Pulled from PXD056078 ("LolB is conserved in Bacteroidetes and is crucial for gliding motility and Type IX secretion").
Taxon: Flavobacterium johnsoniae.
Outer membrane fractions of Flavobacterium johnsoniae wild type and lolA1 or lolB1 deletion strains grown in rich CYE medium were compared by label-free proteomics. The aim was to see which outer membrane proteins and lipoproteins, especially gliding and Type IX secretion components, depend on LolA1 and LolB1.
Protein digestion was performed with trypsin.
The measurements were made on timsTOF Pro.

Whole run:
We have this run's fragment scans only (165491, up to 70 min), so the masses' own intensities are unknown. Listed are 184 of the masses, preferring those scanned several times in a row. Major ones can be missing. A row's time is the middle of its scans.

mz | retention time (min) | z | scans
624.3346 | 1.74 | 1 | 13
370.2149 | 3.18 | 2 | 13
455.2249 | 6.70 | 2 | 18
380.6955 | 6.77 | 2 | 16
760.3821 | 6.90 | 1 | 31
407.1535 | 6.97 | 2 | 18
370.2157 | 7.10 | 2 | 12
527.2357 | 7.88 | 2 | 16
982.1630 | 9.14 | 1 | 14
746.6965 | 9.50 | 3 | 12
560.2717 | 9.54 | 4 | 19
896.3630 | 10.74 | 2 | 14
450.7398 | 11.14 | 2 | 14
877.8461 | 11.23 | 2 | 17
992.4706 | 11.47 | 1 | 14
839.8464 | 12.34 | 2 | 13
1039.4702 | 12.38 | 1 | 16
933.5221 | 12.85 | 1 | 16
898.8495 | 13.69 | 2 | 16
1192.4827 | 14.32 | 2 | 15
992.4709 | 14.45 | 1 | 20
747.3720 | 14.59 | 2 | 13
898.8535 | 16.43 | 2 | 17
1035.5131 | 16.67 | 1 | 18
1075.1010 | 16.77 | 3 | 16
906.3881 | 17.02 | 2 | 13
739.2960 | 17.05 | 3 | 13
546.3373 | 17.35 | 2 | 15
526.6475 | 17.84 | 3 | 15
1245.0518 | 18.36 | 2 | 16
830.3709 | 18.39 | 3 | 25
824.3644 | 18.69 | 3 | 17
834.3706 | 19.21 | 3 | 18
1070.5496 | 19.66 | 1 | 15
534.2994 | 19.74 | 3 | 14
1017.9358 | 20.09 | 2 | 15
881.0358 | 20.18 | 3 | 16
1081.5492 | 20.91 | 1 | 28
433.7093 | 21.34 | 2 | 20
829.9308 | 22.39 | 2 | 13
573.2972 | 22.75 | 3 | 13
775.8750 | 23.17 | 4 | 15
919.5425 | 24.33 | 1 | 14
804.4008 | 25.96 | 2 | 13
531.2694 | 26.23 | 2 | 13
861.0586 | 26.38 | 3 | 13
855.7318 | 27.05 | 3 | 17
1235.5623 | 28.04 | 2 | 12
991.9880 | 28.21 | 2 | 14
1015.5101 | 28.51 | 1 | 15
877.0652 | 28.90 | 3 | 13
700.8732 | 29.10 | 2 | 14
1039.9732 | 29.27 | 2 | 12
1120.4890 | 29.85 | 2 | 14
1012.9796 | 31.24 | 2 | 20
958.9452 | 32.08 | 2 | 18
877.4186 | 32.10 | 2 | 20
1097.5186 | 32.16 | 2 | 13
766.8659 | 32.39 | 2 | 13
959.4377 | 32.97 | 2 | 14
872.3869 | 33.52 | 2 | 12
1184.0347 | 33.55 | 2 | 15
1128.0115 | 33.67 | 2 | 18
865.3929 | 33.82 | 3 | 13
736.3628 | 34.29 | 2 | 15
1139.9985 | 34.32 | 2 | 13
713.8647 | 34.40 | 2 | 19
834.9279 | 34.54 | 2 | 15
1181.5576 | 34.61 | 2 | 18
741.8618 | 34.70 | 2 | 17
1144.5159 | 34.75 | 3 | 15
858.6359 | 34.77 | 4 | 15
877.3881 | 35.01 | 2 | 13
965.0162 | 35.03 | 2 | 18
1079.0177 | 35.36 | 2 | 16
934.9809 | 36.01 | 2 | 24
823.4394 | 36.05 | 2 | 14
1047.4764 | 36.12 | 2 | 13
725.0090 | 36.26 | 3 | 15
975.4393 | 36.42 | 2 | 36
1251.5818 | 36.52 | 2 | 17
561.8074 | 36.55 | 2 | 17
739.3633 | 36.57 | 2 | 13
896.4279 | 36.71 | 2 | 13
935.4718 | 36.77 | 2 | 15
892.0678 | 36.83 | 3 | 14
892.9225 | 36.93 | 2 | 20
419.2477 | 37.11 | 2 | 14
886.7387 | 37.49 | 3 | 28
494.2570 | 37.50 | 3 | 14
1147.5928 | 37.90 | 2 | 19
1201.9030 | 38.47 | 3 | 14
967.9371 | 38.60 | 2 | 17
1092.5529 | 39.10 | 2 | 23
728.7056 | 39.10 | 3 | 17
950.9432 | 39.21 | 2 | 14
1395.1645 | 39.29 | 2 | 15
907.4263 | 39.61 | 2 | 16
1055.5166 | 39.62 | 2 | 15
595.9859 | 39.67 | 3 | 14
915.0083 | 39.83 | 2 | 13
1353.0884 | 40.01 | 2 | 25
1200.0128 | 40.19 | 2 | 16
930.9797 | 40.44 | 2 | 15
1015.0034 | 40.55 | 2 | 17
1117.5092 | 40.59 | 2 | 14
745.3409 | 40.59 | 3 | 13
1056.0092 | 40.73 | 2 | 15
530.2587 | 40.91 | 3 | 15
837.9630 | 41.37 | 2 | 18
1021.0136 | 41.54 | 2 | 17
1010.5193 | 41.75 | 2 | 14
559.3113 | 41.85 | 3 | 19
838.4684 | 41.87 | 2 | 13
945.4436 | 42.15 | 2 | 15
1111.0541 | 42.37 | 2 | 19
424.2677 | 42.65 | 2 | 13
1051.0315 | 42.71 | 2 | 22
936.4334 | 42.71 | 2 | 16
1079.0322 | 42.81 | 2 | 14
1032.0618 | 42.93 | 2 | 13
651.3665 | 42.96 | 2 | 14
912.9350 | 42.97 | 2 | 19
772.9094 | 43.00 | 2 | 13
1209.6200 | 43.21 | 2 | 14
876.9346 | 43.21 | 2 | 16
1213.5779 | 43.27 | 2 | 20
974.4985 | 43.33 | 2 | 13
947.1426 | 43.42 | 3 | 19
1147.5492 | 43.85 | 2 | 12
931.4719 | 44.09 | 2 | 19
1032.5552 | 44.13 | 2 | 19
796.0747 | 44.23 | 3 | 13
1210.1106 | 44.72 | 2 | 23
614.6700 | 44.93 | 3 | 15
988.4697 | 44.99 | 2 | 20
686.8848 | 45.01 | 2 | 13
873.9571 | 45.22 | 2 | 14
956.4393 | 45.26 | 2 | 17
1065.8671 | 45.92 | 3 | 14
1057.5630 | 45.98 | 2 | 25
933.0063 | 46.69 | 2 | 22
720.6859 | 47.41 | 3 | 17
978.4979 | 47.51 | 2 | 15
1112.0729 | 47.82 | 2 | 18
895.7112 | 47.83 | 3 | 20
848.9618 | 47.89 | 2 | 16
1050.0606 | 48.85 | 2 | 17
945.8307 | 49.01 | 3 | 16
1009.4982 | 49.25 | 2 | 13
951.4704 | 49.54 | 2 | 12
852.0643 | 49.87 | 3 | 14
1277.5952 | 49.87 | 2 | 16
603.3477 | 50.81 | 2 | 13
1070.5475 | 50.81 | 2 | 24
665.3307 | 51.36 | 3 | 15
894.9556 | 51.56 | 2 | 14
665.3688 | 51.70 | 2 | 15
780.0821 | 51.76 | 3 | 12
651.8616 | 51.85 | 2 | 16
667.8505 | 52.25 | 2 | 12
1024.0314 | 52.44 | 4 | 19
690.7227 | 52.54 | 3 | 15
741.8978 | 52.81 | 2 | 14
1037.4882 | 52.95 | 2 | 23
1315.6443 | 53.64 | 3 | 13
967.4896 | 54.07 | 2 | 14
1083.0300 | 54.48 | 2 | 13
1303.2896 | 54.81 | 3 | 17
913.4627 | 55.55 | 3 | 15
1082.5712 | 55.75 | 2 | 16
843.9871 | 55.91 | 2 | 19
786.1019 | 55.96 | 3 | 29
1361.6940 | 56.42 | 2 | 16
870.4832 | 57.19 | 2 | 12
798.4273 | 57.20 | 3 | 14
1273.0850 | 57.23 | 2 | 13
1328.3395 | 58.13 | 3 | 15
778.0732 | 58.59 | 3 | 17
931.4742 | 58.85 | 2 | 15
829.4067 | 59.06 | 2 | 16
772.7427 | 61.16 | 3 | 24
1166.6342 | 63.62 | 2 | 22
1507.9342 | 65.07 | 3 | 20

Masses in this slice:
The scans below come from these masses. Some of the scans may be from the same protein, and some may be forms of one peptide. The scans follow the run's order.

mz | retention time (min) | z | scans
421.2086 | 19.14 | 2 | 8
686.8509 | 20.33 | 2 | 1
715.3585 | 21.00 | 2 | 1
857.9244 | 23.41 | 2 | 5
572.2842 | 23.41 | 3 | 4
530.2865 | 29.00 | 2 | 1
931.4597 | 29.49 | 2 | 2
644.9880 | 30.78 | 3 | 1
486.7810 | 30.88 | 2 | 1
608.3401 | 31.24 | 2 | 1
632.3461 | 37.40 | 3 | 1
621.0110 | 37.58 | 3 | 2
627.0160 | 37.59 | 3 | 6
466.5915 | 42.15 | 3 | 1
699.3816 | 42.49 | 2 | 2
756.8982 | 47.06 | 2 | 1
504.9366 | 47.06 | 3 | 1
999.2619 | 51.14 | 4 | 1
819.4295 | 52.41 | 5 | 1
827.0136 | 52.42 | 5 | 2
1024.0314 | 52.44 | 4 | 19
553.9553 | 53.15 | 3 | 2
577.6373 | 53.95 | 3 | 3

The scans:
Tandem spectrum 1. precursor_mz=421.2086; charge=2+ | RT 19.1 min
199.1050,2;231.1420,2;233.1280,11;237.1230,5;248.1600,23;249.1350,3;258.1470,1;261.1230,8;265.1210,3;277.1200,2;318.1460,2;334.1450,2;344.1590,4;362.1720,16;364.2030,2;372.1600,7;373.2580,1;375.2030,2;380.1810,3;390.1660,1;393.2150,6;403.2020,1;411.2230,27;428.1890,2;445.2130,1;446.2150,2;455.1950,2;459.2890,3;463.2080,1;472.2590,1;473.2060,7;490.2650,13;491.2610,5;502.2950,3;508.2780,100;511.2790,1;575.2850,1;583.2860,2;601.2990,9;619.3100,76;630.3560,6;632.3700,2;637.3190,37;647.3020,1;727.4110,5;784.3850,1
Peak annotations: 233.1280 = internal PY-CO; 248.1600 = y2; 261.1230 = internal PY; 277.1200 = internal FE; 344.1590 = internal PYT-H2O; 362.1720 = internal PYT; 390.1660 = internal EPY; 393.2150 = y3-H2O; 411.2230 = y3; 490.2650 = y4-H2O; 508.2780 = y4; 619.3100 = y5-H2O; 637.3190 = y5; 784.3850 = y6
Candidates, best first:
#1 GFEPYTK (99%)
Apparently also in the isolation window: LPQEVVR, 2+, precursor 420.75. Ions: 373.2580 = y3; 502.2950 = y4; 630.3560 = y5; 727.4110 = y6

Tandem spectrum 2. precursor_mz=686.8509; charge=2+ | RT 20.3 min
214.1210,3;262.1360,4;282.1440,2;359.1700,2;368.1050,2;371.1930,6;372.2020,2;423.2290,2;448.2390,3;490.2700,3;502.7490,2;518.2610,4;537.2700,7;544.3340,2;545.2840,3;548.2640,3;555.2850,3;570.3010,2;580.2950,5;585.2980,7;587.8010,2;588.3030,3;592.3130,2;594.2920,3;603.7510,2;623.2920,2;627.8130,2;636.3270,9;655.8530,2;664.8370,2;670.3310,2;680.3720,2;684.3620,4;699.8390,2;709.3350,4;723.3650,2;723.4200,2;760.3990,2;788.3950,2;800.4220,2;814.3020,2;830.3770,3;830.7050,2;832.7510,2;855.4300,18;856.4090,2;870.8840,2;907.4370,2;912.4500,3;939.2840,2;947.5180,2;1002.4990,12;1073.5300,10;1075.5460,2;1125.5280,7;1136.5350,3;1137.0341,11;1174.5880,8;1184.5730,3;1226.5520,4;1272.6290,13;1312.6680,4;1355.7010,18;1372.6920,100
Peak annotations: 262.1360 = y2; 282.1440 = b3-H2O; 371.1930 = b4; 448.2390 = y4; 518.2610 = b5; 537.2700 = y10(2+); 585.2980 = y5; 587.8010 = y11(2+); 627.8130 = y12-NH3(2+); 636.3270 = y12(2+); 684.3620 = y6; 760.3990 = a8; 788.3950 = b8; 855.4300 = y8; 907.4370 = b9-H2O; 1002.4990 = y9; 1073.5300 = y10; 1174.5880 = y11; 1372.6920 = precursor
Candidates, best first:
#1 TPTAFGNVHSVDK (99%)

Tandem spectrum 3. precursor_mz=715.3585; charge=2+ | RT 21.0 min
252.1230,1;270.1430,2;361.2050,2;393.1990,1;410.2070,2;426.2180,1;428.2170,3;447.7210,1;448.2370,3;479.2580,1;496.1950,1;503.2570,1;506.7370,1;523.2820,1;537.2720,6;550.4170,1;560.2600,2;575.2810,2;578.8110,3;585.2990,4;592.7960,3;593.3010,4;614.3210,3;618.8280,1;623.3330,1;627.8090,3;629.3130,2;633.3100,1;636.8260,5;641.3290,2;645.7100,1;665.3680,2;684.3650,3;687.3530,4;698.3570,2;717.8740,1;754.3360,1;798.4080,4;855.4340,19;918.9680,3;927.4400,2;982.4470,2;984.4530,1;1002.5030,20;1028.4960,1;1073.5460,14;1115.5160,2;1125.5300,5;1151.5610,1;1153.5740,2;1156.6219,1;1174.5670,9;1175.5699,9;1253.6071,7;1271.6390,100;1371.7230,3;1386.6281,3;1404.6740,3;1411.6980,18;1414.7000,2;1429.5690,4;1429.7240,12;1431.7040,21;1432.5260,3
Compared with scan 2, the neutral mass is about 57.02 Da heavier. Shared peaks include that scan's y4, y5, y6, y8, y9, y10, y10(2+) and y11. Moved by the same mass: that scan's b4 to 428.2170 (b5 here), b5 to 575.2810 (b6 here).
Peak annotations: 270.1430 = internal PTA; 361.2050 = y3; 410.2070 = b5-H2O; 428.2170 = b5; 448.2370 = y4; 537.2720 = y10(2+); 575.2810 = b6; 585.2990 = y5; 627.8090 = y12-NH3(2+); 633.3100 = b13-H2O(2+); 684.3650 = y6; 798.4080 = y7; 855.4340 = y8; 1002.5030 = y9; 1073.5460 = y10; 1151.5610 = b12-NH3; 1174.5670 = y11; 1175.5699 = y11 isotope; 1253.6071 = y12-H2O; 1271.6390 = y12
Candidates, best first:
#1 GTPTAFGNVHSVDK (99%)

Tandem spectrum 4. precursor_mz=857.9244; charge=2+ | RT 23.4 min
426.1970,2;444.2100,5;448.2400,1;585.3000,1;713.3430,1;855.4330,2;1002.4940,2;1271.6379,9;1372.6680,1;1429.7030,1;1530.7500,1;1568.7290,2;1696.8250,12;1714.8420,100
Against scan 3, the neutral mass is about 285.13 Da heavier. Recurring here: scan 3's y4, y5, y8, y9 and y12. Moved by the same mass: that scan's b5 to 713.3430 (b8 here).
Peak annotations: 426.1970 = b5-H2O; 444.2100 = b5; 448.2400 = y4; 585.3000 = y5; 713.3430 = b8; 855.4330 = y8; 1002.4940 = y9; 1271.6379 = y12; 1372.6680 = y13; 1429.7030 = y14; 1530.7500 = y15; 1568.7290 = b16; 1714.8420 = precursor
Candidates, best first:
#1 SPTGTPTAFGNVHSVDK (99%)

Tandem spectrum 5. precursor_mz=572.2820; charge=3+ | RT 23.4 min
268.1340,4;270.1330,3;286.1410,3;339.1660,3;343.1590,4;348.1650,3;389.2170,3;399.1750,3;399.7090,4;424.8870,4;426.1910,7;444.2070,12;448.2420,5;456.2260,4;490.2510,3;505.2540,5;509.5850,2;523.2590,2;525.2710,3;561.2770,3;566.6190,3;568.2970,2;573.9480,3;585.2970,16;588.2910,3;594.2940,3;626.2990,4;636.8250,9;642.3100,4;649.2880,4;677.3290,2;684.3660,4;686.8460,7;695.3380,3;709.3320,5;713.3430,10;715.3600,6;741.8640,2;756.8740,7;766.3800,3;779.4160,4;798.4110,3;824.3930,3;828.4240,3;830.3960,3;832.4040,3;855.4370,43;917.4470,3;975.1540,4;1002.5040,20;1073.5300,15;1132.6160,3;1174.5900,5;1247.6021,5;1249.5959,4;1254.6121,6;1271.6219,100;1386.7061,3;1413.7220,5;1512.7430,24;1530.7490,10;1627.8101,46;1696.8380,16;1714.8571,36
Same neutral mass as scan 4, in a different charge state and at about the same time. The peaks in common include that scan's b5, b8, y4, y5, y8, y9, y12 and y15.
Peak annotations: 268.1340 = b3-H2O; 286.1410 = b3; 343.1590 = b4; 399.7090 = y7(2+); 426.1910 = b5-H2O; 444.2070 = b5; 448.2420 = y4; 523.2590 = b6-H2O; 566.6190 = precursor-NH3(3+); 585.2970 = y5; 642.3100 = b7; 684.3660 = y6; 686.8460 = y13(2+); 695.3380 = b8-H2O; 713.3430 = b8; 715.3600 = y14(2+); 756.8740 = y15-H2O(2+); 798.4110 = y7; 855.4370 = y8; 917.4470 = b10; 1002.5040 = y9; 1073.5300 = y10; 1174.5900 = y11; 1249.5959 = b13-H2O; 1254.6121 = y12-NH3; 1271.6219 = y12; 1512.7430 = y15-H2O; 1530.7490 = y15; 1627.8101 = y16
Candidates, best first:
#1 SPTGTPTAFGNVHSVDK (99%)

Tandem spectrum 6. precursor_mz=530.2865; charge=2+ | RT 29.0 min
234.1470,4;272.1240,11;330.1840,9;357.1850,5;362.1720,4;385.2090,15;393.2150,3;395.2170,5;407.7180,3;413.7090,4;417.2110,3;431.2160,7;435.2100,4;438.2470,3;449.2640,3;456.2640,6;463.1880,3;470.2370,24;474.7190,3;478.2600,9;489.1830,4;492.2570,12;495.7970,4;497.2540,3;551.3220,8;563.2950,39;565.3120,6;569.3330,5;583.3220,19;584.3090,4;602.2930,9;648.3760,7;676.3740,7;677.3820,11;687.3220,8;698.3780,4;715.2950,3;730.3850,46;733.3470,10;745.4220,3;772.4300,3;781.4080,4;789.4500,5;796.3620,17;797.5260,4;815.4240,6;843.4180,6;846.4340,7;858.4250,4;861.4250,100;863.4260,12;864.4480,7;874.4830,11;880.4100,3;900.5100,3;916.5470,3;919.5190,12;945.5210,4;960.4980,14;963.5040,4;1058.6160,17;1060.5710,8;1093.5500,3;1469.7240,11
Peak annotations: 330.1840 = b3; 357.1850 = y6-NH3(2+); 431.2160 = y7(2+); 470.2370 = y4; 565.3120 = y5-H2O; 583.3220 = y5; 730.3850 = y6; 843.4180 = y7-H2O; 861.4250 = y7; 960.4980 = y8
Candidates, best first:
#1 VVMFLGEHK (99%)

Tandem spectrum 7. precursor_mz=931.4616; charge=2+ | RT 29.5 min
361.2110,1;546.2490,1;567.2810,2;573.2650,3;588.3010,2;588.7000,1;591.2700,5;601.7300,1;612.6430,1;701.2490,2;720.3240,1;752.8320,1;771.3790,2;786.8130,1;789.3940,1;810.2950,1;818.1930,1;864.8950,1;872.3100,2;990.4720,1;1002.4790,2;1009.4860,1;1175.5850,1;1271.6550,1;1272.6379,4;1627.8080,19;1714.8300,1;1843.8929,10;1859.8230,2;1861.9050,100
Peak annotations: 361.2110 = y3; 567.2810 = y5-H2O; 573.2650 = b6-H2O; 591.2700 = b6; 771.3790 = b8-H2O; 1271.6550 = y12; 1627.8080 = y16; 1714.8300 = y17; 1861.9050 = precursor
Candidates, best first:
#1 FSPTGTPTAFGNVHSVDK (60%)
#2 something unlisted (40%)

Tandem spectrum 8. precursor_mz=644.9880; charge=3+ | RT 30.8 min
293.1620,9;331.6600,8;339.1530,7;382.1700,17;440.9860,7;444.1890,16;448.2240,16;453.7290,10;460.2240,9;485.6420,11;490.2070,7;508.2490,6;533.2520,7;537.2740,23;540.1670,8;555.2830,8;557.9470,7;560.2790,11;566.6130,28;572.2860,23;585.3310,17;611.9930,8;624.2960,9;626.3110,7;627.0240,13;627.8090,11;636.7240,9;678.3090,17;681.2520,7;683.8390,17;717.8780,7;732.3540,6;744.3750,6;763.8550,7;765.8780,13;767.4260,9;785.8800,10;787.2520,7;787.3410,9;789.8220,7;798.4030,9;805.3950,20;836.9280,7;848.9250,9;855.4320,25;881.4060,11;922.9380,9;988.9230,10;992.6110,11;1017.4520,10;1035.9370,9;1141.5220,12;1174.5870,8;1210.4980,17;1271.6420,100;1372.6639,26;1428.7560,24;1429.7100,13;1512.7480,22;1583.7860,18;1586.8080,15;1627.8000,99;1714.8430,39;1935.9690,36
Against scan 4, this peptide measures about 218.11 Da heavier. Shared peaks include scan 4's y8, y12 and y14.
Peak annotations: 537.2740 = y10(2+); 572.2860 = y17(3+); 627.8090 = y12-NH3(2+); 765.8780 = y15(2+); 798.4030 = y7; 805.3950 = y16-H2O(2+); 848.9250 = y17-H2O(2+); 855.4320 = y8; 922.9380 = y18-NH3(2+); 1174.5870 = y11; 1271.6420 = y12; 1429.7100 = y14; 1512.7480 = y15-H2O; 1627.8000 = y16; 1714.8430 = y17
Candidates, best first:
#1 AFSPTGTPTAFGNVHSVDK (99%)

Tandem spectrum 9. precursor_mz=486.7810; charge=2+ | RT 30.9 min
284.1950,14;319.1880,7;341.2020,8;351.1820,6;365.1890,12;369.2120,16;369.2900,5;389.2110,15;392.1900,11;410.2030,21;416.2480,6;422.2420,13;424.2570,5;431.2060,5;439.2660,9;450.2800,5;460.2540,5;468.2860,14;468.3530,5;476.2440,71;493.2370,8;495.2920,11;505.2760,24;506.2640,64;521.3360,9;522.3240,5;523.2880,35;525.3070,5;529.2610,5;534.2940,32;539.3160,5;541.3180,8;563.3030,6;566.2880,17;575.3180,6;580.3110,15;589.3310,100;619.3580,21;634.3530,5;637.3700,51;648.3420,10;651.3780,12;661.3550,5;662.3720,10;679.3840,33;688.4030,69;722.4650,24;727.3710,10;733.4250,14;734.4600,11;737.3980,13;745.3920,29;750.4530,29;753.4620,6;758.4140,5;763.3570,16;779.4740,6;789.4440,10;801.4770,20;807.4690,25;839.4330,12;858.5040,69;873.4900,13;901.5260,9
Peak annotations: 319.1880 = b6(2+); 369.2120 = internal PTLG; 410.2030 = internal PNPT; 422.2420 = b4-NH3; 439.2660 = b4; 523.2880 = internal PNPTL; 534.2940 = y5; 580.3110 = internal PNPTLG; 619.3580 = b6-H2O; 637.3700 = b6; 648.3420 = y6; 727.3710 = y7-H2O; 733.4250 = b7-NH3; 745.3920 = y7; 750.4530 = b7; 807.4690 = b8; 873.4900 = y8
Candidates, best first:
#1 VKPNPTLGF (50%)
#2 VKPNPTIGF (50%)

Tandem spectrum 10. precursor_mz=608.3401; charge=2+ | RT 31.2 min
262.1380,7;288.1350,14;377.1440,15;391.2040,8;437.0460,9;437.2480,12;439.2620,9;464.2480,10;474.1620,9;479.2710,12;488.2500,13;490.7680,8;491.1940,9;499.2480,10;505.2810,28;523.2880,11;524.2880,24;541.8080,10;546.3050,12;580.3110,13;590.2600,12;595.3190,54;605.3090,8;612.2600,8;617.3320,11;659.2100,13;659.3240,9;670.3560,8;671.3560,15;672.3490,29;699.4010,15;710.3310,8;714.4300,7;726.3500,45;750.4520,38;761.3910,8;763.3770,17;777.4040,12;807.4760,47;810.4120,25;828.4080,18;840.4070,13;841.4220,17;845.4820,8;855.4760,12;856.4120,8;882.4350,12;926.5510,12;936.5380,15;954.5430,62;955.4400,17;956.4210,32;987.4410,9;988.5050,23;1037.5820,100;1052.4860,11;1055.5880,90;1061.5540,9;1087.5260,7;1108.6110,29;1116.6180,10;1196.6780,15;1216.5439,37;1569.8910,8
Peak annotations: 262.1380 = y3; 391.2040 = y4-H2O; 437.2480 = internal KPNP; 439.2620 = b4; 523.2880 = internal PNPTL; 580.3110 = internal PNPTLG; 617.3320 = internal PTLGFT; 750.4520 = b7; 777.4040 = y8; 807.4760 = b8; 926.5510 = a9; 936.5380 = b9-H2O; 954.5430 = b9; 988.5050 = y10; 1037.5820 = b10-H2O; 1055.5880 = b10; 1108.6110 = b11-H2O; 1116.6180 = y11
Candidates, best first:
#1 VKPNPTLGFTAA (50%)
#2 VKPNPTIGFTAA (50%)

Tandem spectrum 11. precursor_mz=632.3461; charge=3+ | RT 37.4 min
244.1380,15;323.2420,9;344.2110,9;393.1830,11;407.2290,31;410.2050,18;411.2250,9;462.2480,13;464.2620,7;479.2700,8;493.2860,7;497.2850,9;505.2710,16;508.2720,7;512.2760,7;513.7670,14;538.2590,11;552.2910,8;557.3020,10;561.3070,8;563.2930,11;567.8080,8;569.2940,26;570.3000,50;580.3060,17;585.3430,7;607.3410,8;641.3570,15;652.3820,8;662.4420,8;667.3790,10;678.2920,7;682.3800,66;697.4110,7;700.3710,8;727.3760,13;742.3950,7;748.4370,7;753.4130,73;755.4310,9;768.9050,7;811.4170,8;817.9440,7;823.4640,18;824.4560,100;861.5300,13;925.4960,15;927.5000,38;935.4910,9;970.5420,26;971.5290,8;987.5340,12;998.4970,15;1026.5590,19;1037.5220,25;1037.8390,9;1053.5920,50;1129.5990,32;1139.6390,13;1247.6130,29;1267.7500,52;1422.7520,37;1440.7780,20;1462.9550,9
Peak annotations: 411.2250 = y3; 512.2760 = y4; 563.2930 = b11-NH3(2+); 569.2940 = y5; 607.3410 = b12(2+); 682.3800 = y6; 748.4370 = b7-H2O; 753.4130 = y7; 768.9050 = y15-H2O(2+); 823.4640 = b8; 824.4560 = y8; 925.4960 = y9; 970.5420 = b9; 1053.5920 = b10-H2O; 1129.5990 = y11; 1422.7520 = y14-H2O; 1440.7780 = y14
Candidates, best first:
#1 VKP[+15.9949]NPTIGFTAALGTTYK (50%)
#2 VKPNP[+15.9949]TIGFTAALGTTYK (20%)
#3 something unlisted (30%)

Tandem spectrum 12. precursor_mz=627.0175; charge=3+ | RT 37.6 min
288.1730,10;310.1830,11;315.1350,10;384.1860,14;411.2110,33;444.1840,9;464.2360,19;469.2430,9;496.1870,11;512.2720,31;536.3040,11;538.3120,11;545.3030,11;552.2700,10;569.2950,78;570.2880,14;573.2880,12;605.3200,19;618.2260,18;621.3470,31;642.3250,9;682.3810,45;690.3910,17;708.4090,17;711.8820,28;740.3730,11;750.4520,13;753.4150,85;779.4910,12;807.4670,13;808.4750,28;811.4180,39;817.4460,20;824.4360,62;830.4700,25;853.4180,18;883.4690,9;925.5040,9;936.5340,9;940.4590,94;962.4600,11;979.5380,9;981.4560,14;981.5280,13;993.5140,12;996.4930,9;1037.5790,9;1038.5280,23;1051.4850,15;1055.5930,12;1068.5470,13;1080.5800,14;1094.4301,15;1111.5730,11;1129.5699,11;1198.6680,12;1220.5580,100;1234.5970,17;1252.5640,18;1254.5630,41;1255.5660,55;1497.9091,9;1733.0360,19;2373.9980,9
Peak annotations: 310.1830 = b6-H2O(2+); 512.2720 = y4; 552.2700 = y5-NH3; 569.2950 = y5; 621.3470 = precursor-NH3(3+); 682.3810 = y6; 711.8820 = y14-H2O(2+); 750.4520 = b7; 753.4150 = y7; 807.4670 = b8; 817.4460 = y16-H2O(2+); 824.4360 = y8; 925.5040 = y9; 936.5340 = b9-H2O; 1037.5790 = b10-H2O; 1055.5930 = b10; 1111.5730 = y11-H2O; 1129.5699 = y11
Candidates, best first:
#1 VKPNPTIGFTAALGTTYK (90%)

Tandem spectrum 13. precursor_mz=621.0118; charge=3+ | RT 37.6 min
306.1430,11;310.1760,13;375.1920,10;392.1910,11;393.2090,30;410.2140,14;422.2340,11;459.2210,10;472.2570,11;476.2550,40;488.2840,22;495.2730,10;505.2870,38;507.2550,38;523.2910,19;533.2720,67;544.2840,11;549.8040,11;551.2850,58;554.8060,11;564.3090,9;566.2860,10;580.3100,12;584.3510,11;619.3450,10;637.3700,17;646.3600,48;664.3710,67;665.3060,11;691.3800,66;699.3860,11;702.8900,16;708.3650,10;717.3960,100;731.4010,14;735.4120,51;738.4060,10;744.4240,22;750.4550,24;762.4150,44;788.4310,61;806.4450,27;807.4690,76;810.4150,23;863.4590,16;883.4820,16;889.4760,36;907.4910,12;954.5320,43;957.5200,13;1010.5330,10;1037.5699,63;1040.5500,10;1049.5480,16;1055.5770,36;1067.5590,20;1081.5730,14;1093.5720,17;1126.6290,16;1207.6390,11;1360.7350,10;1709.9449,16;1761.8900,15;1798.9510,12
Compared with scan 12, the neutral mass is about 18.02 Da lighter. Recurring here: that scan's b7, b8 and b10. Moved by the same mass: scan 12's y5 to 551.2850, y6 to 664.3710, y7 to 735.4120, y9 to 907.4910.
Peak annotations: 306.1430 = internal GFT; 310.1760 = y2; 393.2090 = y3; 422.2340 = b4-NH3; 476.2550 = y4-H2O; 523.2910 = internal PNPTI; 533.2720 = y5-H2O; 551.2850 = y5; 554.8060 = b11-H2O(2+); 580.3100 = internal PNPTIG; 619.3450 = b6-H2O; 637.3700 = b6; 646.3600 = y6-H2O; 664.3710 = y6; 702.8900 = y14-H2O(2+); 717.3960 = y7-H2O; 735.4120 = y7; 750.4550 = b7; 788.4310 = y8-H2O; 806.4450 = y8; 807.4690 = b8; 889.4760 = y9-H2O; 907.4910 = y9; 954.5320 = b9; 1037.5699 = b10-H2O; 1055.5770 = b10; 1093.5720 = y11-H2O; 1126.6290 = b11; 1207.6390 = y12-NH3
Candidates, best first:
#1 VKPNPTIGFTAALGTT[-18.0106]YK (65%)
#2 VKPNPTIGFTAALGT[-18.0106]TYK (20%)

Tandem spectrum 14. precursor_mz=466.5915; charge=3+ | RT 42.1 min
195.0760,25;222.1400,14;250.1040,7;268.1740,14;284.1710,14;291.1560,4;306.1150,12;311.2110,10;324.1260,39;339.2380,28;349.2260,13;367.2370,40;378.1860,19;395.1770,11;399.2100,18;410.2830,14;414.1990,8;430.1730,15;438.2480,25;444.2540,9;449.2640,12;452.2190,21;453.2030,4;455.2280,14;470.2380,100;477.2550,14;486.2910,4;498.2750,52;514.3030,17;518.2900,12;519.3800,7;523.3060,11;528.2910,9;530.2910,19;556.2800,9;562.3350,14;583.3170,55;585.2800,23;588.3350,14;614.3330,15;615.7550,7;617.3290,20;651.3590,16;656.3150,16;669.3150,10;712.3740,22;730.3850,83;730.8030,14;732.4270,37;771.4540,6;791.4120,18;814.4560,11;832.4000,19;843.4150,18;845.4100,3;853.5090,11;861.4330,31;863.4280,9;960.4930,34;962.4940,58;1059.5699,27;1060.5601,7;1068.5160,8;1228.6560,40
Compared with scan 6, the neutral mass is about 338.19 Da heavier. Shared peaks include that scan's y4, y5, y6, y7 and y8.
Peak annotations: 284.1710 = y2; 367.2370 = internal PAVV; 378.1860 = internal VMF; 452.2190 = y4-H2O; 453.2030 = y4-NH3; 470.2380 = y4; 477.2550 = internal VVMF; 498.2750 = internal PAVVM; 530.2910 = y9(2+); 583.3170 = y5; 614.3330 = y11(2+); 617.3290 = b12-H2O(2+); 712.3740 = y6-H2O; 730.3850 = y6; 843.4150 = y7-H2O; 861.4330 = y7; 960.4930 = y8; 1059.5699 = y9
Candidates, best first:
#1 VAPAVVMFLGEHK (99%)

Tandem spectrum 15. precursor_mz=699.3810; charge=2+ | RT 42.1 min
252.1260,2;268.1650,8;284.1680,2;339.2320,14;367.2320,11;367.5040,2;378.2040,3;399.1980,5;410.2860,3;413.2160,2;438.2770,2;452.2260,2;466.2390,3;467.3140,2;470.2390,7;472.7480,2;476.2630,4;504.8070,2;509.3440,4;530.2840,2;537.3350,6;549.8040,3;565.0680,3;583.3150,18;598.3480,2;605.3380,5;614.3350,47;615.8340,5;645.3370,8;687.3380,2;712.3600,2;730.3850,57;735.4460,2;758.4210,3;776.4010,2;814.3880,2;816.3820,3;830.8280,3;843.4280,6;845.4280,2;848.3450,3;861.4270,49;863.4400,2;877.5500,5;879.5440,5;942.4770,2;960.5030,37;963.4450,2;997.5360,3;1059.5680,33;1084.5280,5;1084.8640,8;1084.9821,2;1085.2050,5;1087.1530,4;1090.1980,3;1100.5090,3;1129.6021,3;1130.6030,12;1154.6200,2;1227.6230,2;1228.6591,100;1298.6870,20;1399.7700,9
Same neutral mass as scan 14, at another charge and at about the same time. Recurring here: that scan's y4, y5, y6, y7, y8, y9, y9(2+) and y11(2+).
Peak annotations: 268.1650 = b3; 284.1680 = y2; 367.2320 = internal PAVV; 413.2160 = y3; 438.2770 = b5; 452.2260 = y4-H2O; 470.2390 = y4; 509.3440 = a6; 530.2840 = y9(2+); 537.3350 = b6; 583.3150 = y5; 605.3380 = y11-H2O(2+); 614.3350 = y11(2+); 645.3370 = internal PAVVMF; 730.3850 = y6; 843.4280 = y7-H2O; 861.4270 = y7; 942.4770 = y8-H2O; 960.5030 = y8; 1059.5680 = y9; 1130.6030 = y10; 1298.6870 = y12
Candidates, best first:
#1 VAPAVVMFLGEHK (99%)

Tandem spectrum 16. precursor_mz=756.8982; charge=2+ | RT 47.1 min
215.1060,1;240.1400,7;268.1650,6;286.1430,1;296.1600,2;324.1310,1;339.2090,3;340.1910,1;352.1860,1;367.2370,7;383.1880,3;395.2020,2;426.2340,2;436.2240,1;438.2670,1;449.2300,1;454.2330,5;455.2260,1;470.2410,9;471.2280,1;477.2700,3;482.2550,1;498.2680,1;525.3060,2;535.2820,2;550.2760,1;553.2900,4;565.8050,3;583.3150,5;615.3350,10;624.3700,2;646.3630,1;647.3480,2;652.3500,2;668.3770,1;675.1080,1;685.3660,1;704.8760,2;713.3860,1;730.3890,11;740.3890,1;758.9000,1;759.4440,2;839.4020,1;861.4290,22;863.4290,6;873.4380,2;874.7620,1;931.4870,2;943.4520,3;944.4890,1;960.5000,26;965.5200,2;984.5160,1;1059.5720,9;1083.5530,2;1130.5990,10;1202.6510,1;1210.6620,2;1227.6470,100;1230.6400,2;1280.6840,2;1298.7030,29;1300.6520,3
Compared with scan 14, the neutral mass is about 115.03 Da heavier. Shared peaks include that scan's y4, y5, y6, y7, y8 and y9.
Peak annotations: 215.1060 = b2; 268.1650 = internal VAP; 286.1430 = b3; 324.1310 = internal GEH; 367.2370 = internal PAVV; 383.1880 = b4; 395.2020 = y3-H2O; 426.2340 = a5; 436.2240 = b5-H2O; 454.2330 = b5; 470.2410 = y4; 525.3060 = a6; 535.2820 = b6-H2O; 553.2900 = b6; 565.8050 = y10(2+); 583.3150 = y5; 730.3890 = y6; 861.4290 = y7; 943.4520 = y8-NH3; 960.5000 = y8; 1059.5720 = y9; 1130.5990 = y10; 1227.6470 = y11; 1280.6840 = y12-H2O; 1298.7030 = y12
Candidates, best first:
#1 DVAPAVVMFLGEHK (99%)

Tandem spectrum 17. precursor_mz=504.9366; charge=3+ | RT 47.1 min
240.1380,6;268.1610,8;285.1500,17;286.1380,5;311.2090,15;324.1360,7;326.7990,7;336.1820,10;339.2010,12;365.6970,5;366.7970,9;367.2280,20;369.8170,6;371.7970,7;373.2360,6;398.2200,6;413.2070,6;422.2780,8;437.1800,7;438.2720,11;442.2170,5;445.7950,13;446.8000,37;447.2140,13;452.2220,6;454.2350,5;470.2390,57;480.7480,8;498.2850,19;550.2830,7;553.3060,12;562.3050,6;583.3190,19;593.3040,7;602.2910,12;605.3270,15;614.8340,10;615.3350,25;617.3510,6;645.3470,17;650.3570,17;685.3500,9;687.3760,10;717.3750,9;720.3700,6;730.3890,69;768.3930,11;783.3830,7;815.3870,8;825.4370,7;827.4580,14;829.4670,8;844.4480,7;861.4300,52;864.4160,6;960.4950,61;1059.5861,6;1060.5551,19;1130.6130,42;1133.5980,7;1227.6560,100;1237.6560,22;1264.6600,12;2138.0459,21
The same neutral mass as scan 16, at another charge and at about the same time. The peaks in common include scan 16's y4, y5, y6, y7, y8, y9, y10 and y11.
Peak annotations: 286.1380 = b3; 339.2010 = internal VAPA; 365.6970 = y6(2+); 413.2070 = y3; 452.2220 = y4-H2O; 454.2350 = b5; 470.2390 = y4; 480.7480 = y8(2+); 553.3060 = b6; 583.3190 = y5; 605.3270 = y11-H2O(2+); 645.3470 = internal PAVVMF; 730.3890 = y6; 861.4300 = y7; 960.4950 = y8; 1059.5861 = y9; 1130.6130 = y10; 1227.6560 = y11
Candidates, best first:
#1 DVAPAVVMFLGEHK (99%)

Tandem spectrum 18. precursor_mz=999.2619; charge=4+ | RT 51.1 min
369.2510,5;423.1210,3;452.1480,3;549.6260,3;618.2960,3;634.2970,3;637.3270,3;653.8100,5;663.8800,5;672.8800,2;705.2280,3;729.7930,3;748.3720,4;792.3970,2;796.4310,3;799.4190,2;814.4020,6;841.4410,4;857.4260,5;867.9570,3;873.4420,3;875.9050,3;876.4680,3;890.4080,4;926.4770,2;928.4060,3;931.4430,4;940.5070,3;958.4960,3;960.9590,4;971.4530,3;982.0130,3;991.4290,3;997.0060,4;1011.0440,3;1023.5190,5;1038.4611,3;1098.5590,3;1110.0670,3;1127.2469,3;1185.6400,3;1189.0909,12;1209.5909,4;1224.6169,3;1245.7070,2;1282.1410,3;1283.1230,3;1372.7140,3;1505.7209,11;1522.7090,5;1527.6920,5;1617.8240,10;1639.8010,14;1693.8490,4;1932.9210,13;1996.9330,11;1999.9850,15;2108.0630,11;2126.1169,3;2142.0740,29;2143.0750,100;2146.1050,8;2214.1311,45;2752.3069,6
Peak annotations: 369.2510 = b4; 663.8800 = b13-H2O(2+); 672.8800 = b13(2+); 814.4020 = y16(2+); 926.4770 = b18(2+); 931.4430 = y18(2+); 1023.5190 = y20(2+); 1098.5590 = y22-H2O(2+); 1189.0909 = y23(2+); 1224.6169 = y24(2+); 1282.1410 = y25(2+); 1617.8240 = b16; 1639.8010 = y32(2+); 1932.9210 = y19; 2143.0750 = y21; 2214.1311 = y22
Candidates, best first:
#1 GVLVPIHGDLEITSDAYAPIAFSPTGTPTAFGNVHSVDK (90%)

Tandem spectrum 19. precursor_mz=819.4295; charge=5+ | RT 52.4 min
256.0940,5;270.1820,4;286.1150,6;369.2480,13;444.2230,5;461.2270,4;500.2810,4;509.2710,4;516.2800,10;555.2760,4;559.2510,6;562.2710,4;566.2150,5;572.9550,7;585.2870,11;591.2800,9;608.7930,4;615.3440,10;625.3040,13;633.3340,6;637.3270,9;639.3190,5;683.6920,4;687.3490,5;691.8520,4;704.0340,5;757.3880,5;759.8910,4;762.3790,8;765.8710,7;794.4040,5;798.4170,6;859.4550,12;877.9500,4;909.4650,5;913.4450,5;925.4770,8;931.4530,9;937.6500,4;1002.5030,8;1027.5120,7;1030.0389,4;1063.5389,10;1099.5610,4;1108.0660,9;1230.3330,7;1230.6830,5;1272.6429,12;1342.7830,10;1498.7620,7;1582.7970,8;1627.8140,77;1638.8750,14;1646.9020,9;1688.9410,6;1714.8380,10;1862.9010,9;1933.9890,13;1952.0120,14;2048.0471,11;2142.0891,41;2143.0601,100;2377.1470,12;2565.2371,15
Against scan 8, this peptide measures about 2160.17 Da heavier. Recurring here: scan 8's y7, y15(2+), y16 and y17.
Peak annotations: 270.1820 = internal GVL; 369.2480 = b4; 516.2800 = internal PIAFS; 555.2760 = internal PTGTPT; 615.3440 = b12(2+); 633.3340 = internal PIHGDL; 765.8710 = y15(2+); 798.4170 = y7; 931.4530 = y18(2+); 1002.5030 = y9; 1063.5389 = y21-NH3(2+); 1342.7830 = b13; 1627.8140 = y16; 1714.8380 = y17; 1862.9010 = y36(2+); 2048.0471 = b20; 2143.0601 = y21; 2377.1470 = y23
Candidates, best first:
#1 VGVLVPIHGDLEITSDAYAPIAFSPTGTPTAFGNVHSVDK (90%)

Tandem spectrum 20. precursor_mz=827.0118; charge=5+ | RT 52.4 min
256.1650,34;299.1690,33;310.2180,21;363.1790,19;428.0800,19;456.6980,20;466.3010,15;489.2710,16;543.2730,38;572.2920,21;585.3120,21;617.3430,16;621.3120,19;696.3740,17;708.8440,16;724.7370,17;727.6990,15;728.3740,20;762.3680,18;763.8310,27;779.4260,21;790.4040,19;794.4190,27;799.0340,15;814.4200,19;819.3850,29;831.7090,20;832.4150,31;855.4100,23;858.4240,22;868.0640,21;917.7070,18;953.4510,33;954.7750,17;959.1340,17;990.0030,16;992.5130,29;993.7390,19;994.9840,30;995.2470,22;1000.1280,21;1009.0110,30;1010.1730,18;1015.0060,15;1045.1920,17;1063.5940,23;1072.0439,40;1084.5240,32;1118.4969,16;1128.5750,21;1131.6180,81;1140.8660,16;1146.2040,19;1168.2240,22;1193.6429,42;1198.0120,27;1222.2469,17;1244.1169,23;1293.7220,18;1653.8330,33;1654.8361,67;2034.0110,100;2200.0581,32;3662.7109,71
Peak annotations: no ion series assigned
Candidates, best first: none found

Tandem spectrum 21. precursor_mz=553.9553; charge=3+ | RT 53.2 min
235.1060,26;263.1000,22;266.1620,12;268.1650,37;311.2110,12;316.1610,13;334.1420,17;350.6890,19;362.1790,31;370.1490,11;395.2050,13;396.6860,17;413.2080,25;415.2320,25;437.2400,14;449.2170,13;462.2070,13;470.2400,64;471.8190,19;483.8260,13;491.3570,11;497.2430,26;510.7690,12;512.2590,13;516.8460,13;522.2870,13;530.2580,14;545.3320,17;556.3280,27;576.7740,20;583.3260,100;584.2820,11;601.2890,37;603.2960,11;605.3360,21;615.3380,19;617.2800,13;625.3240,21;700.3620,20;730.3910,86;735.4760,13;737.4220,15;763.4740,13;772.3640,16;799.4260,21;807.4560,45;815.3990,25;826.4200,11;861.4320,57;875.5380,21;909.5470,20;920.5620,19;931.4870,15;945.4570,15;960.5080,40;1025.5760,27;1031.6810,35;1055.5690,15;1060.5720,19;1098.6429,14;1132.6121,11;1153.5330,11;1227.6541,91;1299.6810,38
Against scan 17, this peptide measures about 147.06 Da heavier. Shared peaks include scan 17's y3, y4, y5, y6, y7, y8 and y11. Moved by the same mass: scan 17's b5 to 601.2890 (b6 here), b6 to 700.3620 (b7 here).
Peak annotations: 235.1060 = a2; 263.1000 = b2; 266.1620 = y2-H2O; 268.1650 = internal VAP; 395.2050 = y3-H2O; 413.2080 = y3; 449.2170 = internal MFLG; 470.2400 = y4; 512.2590 = b5-H2O; 530.2580 = b5; 583.3260 = y5; 601.2890 = b6; 605.3360 = y11-H2O(2+); 700.3620 = b7; 730.3910 = y6; 799.4260 = b8; 861.4320 = y7; 960.5080 = y8; 1227.6541 = y11
Candidates, best first:
#1 FDVAPAVVMFLGEHK (99%)

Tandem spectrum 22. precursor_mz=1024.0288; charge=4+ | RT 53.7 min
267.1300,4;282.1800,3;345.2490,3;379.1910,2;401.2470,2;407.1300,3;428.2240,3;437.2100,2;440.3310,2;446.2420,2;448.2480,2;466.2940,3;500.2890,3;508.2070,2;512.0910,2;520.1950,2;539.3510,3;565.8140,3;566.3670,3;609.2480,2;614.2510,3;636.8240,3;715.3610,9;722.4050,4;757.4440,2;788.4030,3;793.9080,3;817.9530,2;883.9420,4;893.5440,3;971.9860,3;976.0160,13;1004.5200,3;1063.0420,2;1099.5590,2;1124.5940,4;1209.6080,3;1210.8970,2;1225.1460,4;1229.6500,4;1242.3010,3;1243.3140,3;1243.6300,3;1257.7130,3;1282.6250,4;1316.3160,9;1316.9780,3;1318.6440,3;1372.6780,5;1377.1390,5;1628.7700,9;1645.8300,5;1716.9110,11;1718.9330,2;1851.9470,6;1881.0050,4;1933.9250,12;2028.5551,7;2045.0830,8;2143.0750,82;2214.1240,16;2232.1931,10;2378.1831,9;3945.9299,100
Compared with scan 18, this peptide measures about 99.07 Da heavier. The peaks in common include scan 18's y21 and y22. Moved by the same mass, divided by the ion's charge: that scan's b13(2+) to 722.4050 (b14(2+) here), b16 to 1716.9110 (b17 here), b18(2+) to 976.0160 (b19(2+) here).
Peak annotations: 282.1800 = internal API; 428.2240 = y8(2+); 448.2480 = y4; 715.3610 = y14(2+); 722.4050 = b14(2+); 976.0160 = b19(2+); 1063.0420 = y21-H2O(2+); 1242.3010 = y36(3+); 1316.3160 = b39(3+); 1372.6780 = y13; 1716.9110 = b17; 2143.0750 = y21; 2214.1240 = y22; 2232.1931 = b22
Candidates, best first:
#1 VGVLVPIHGDLEITSDAYAPIAFSPTGTPTAFGNVHSVDK (90%)

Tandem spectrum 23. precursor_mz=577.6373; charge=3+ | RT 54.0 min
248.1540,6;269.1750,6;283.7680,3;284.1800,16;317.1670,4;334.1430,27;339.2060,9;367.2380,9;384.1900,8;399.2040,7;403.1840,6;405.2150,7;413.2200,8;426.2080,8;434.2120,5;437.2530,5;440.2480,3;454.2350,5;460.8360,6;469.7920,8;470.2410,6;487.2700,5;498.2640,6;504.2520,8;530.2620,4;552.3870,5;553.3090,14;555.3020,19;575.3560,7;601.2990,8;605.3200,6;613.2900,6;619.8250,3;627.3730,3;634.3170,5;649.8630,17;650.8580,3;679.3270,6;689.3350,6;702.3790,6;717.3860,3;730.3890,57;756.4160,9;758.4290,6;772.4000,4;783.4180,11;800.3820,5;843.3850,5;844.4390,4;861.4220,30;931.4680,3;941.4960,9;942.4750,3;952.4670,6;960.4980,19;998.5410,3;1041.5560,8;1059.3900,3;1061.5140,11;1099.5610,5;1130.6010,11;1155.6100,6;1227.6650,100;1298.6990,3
Compared with scan 21, this peptide measures about 71.05 Da heavier. The peaks in common include that scan's y4, y6, y7, y8 and y11. Moved by the same mass: scan 21's b2 to 334.1430 (b3 here), b5 to 601.2990 (b6 here).
Peak annotations: 334.1430 = b3; 339.2060 = internal VAPA; 367.2380 = internal PAVV; 413.2200 = y3; 470.2410 = y4; 504.2520 = b5; 601.2990 = b6; 605.3200 = y11-H2O(2+); 730.3890 = y6; 861.4220 = y7; 942.4750 = y8-H2O; 960.4980 = y8; 1041.5560 = y9-H2O; 1130.6010 = y10; 1227.6650 = y11; 1298.6990 = y12
Candidates, best first:
#1 AFDVAPAVVMFLGEHK (99%)

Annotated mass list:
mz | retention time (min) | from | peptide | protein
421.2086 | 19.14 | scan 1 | GFEPYTK | Outer membrane protein beta-barrel domain-containing protein (A5FKD0)
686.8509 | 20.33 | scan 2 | TPTAFGNVHSVDK | Outer membrane protein beta-barrel domain-containing protein (A5FKD0)
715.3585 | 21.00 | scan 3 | GTPTAFGNVHSVDK | Outer membrane protein beta-barrel domain-containing protein (A5FKD0)
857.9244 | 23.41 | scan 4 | SPTGTPTAFGNVHSVDK | Outer membrane protein beta-barrel domain-containing protein (A5FKD0)
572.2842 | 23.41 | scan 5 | SPTGTPTAFGNVHSVDK | Outer membrane protein beta-barrel domain-containing protein (A5FKD0)
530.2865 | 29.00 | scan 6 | VVMFLGEHK | Outer membrane protein beta-barrel domain-containing protein (A5FKD0)
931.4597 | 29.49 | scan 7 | FSPTGTPTAFGNVHSVDK (uncertain) | Outer membrane protein beta-barrel domain-containing protein (A5FKD0), if the peptide is right
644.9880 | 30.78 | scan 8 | AFSPTGTPTAFGNVHSVDK | Outer membrane protein beta-barrel domain-containing protein (A5FKD0)
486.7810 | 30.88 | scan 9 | VKPNPTLGF (I or L uncertain) | Outer membrane protein beta-barrel domain-containing protein (A5FKD0)
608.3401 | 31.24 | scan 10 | VKPNPTLGFTAA (I or L uncertain) | Outer membrane protein beta-barrel domain-containing protein (A5FKD0)
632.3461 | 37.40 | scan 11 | VKP[+15.9949]NPTIGFTAALGTTYK (uncertain) | Outer membrane protein beta-barrel domain-containing protein (A5FKD0), if the peptide is right
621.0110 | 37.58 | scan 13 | VKPNPTIGFTAALGTT[-18.0106]YK (site uncertain) | Outer membrane protein beta-barrel domain-containing protein (A5FKD0)
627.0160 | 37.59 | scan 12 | VKPNPTIGFTAALGTTYK | Outer membrane protein beta-barrel domain-containing protein (A5FKD0)
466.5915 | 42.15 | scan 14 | VAPAVVMFLGEHK | Outer membrane protein beta-barrel domain-containing protein (A5FKD0)
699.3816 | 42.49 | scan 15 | VAPAVVMFLGEHK | Outer membrane protein beta-barrel domain-containing protein (A5FKD0)
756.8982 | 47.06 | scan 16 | DVAPAVVMFLGEHK | Outer membrane protein beta-barrel domain-containing protein (A5FKD0)
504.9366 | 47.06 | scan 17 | DVAPAVVMFLGEHK | Outer membrane protein beta-barrel domain-containing protein (A5FKD0)
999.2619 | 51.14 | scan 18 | GVLVPIHGDLEITSDAYAPIAFSPTGTPTAFGNVHSVDK | Outer membrane protein beta-barrel domain-containing protein (A5FKD0)
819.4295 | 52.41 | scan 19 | VGVLVPIHGDLEITSDAYAPIAFSPTGTPTAFGNVHSVDK | Outer membrane protein beta-barrel domain-containing protein (A5FKD0)
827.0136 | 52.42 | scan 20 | unlabelled | -
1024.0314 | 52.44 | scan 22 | VGVLVPIHGDLEITSDAYAPIAFSPTGTPTAFGNVHSVDK | Outer membrane protein beta-barrel domain-containing protein (A5FKD0)
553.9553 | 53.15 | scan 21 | FDVAPAVVMFLGEHK | Outer membrane protein beta-barrel domain-containing protein (A5FKD0)
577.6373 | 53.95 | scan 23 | AFDVAPAVVMFLGEHK | Outer membrane protein beta-barrel domain-containing protein (A5FKD0)

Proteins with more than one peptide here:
- Scans 1, 2, 3, 4, 5, 6, 8, 9, 10, 12, 13, 14, 15, 16, 17, 18, 19, 21, 22 and 23: 15 peptides of Outer membrane protein beta-barrel domain-containing protein (Fjoh_1311, A5FKD0). These scans cover residues 134-214 of its 308 residues. Scans 7 and 11 may belong here too.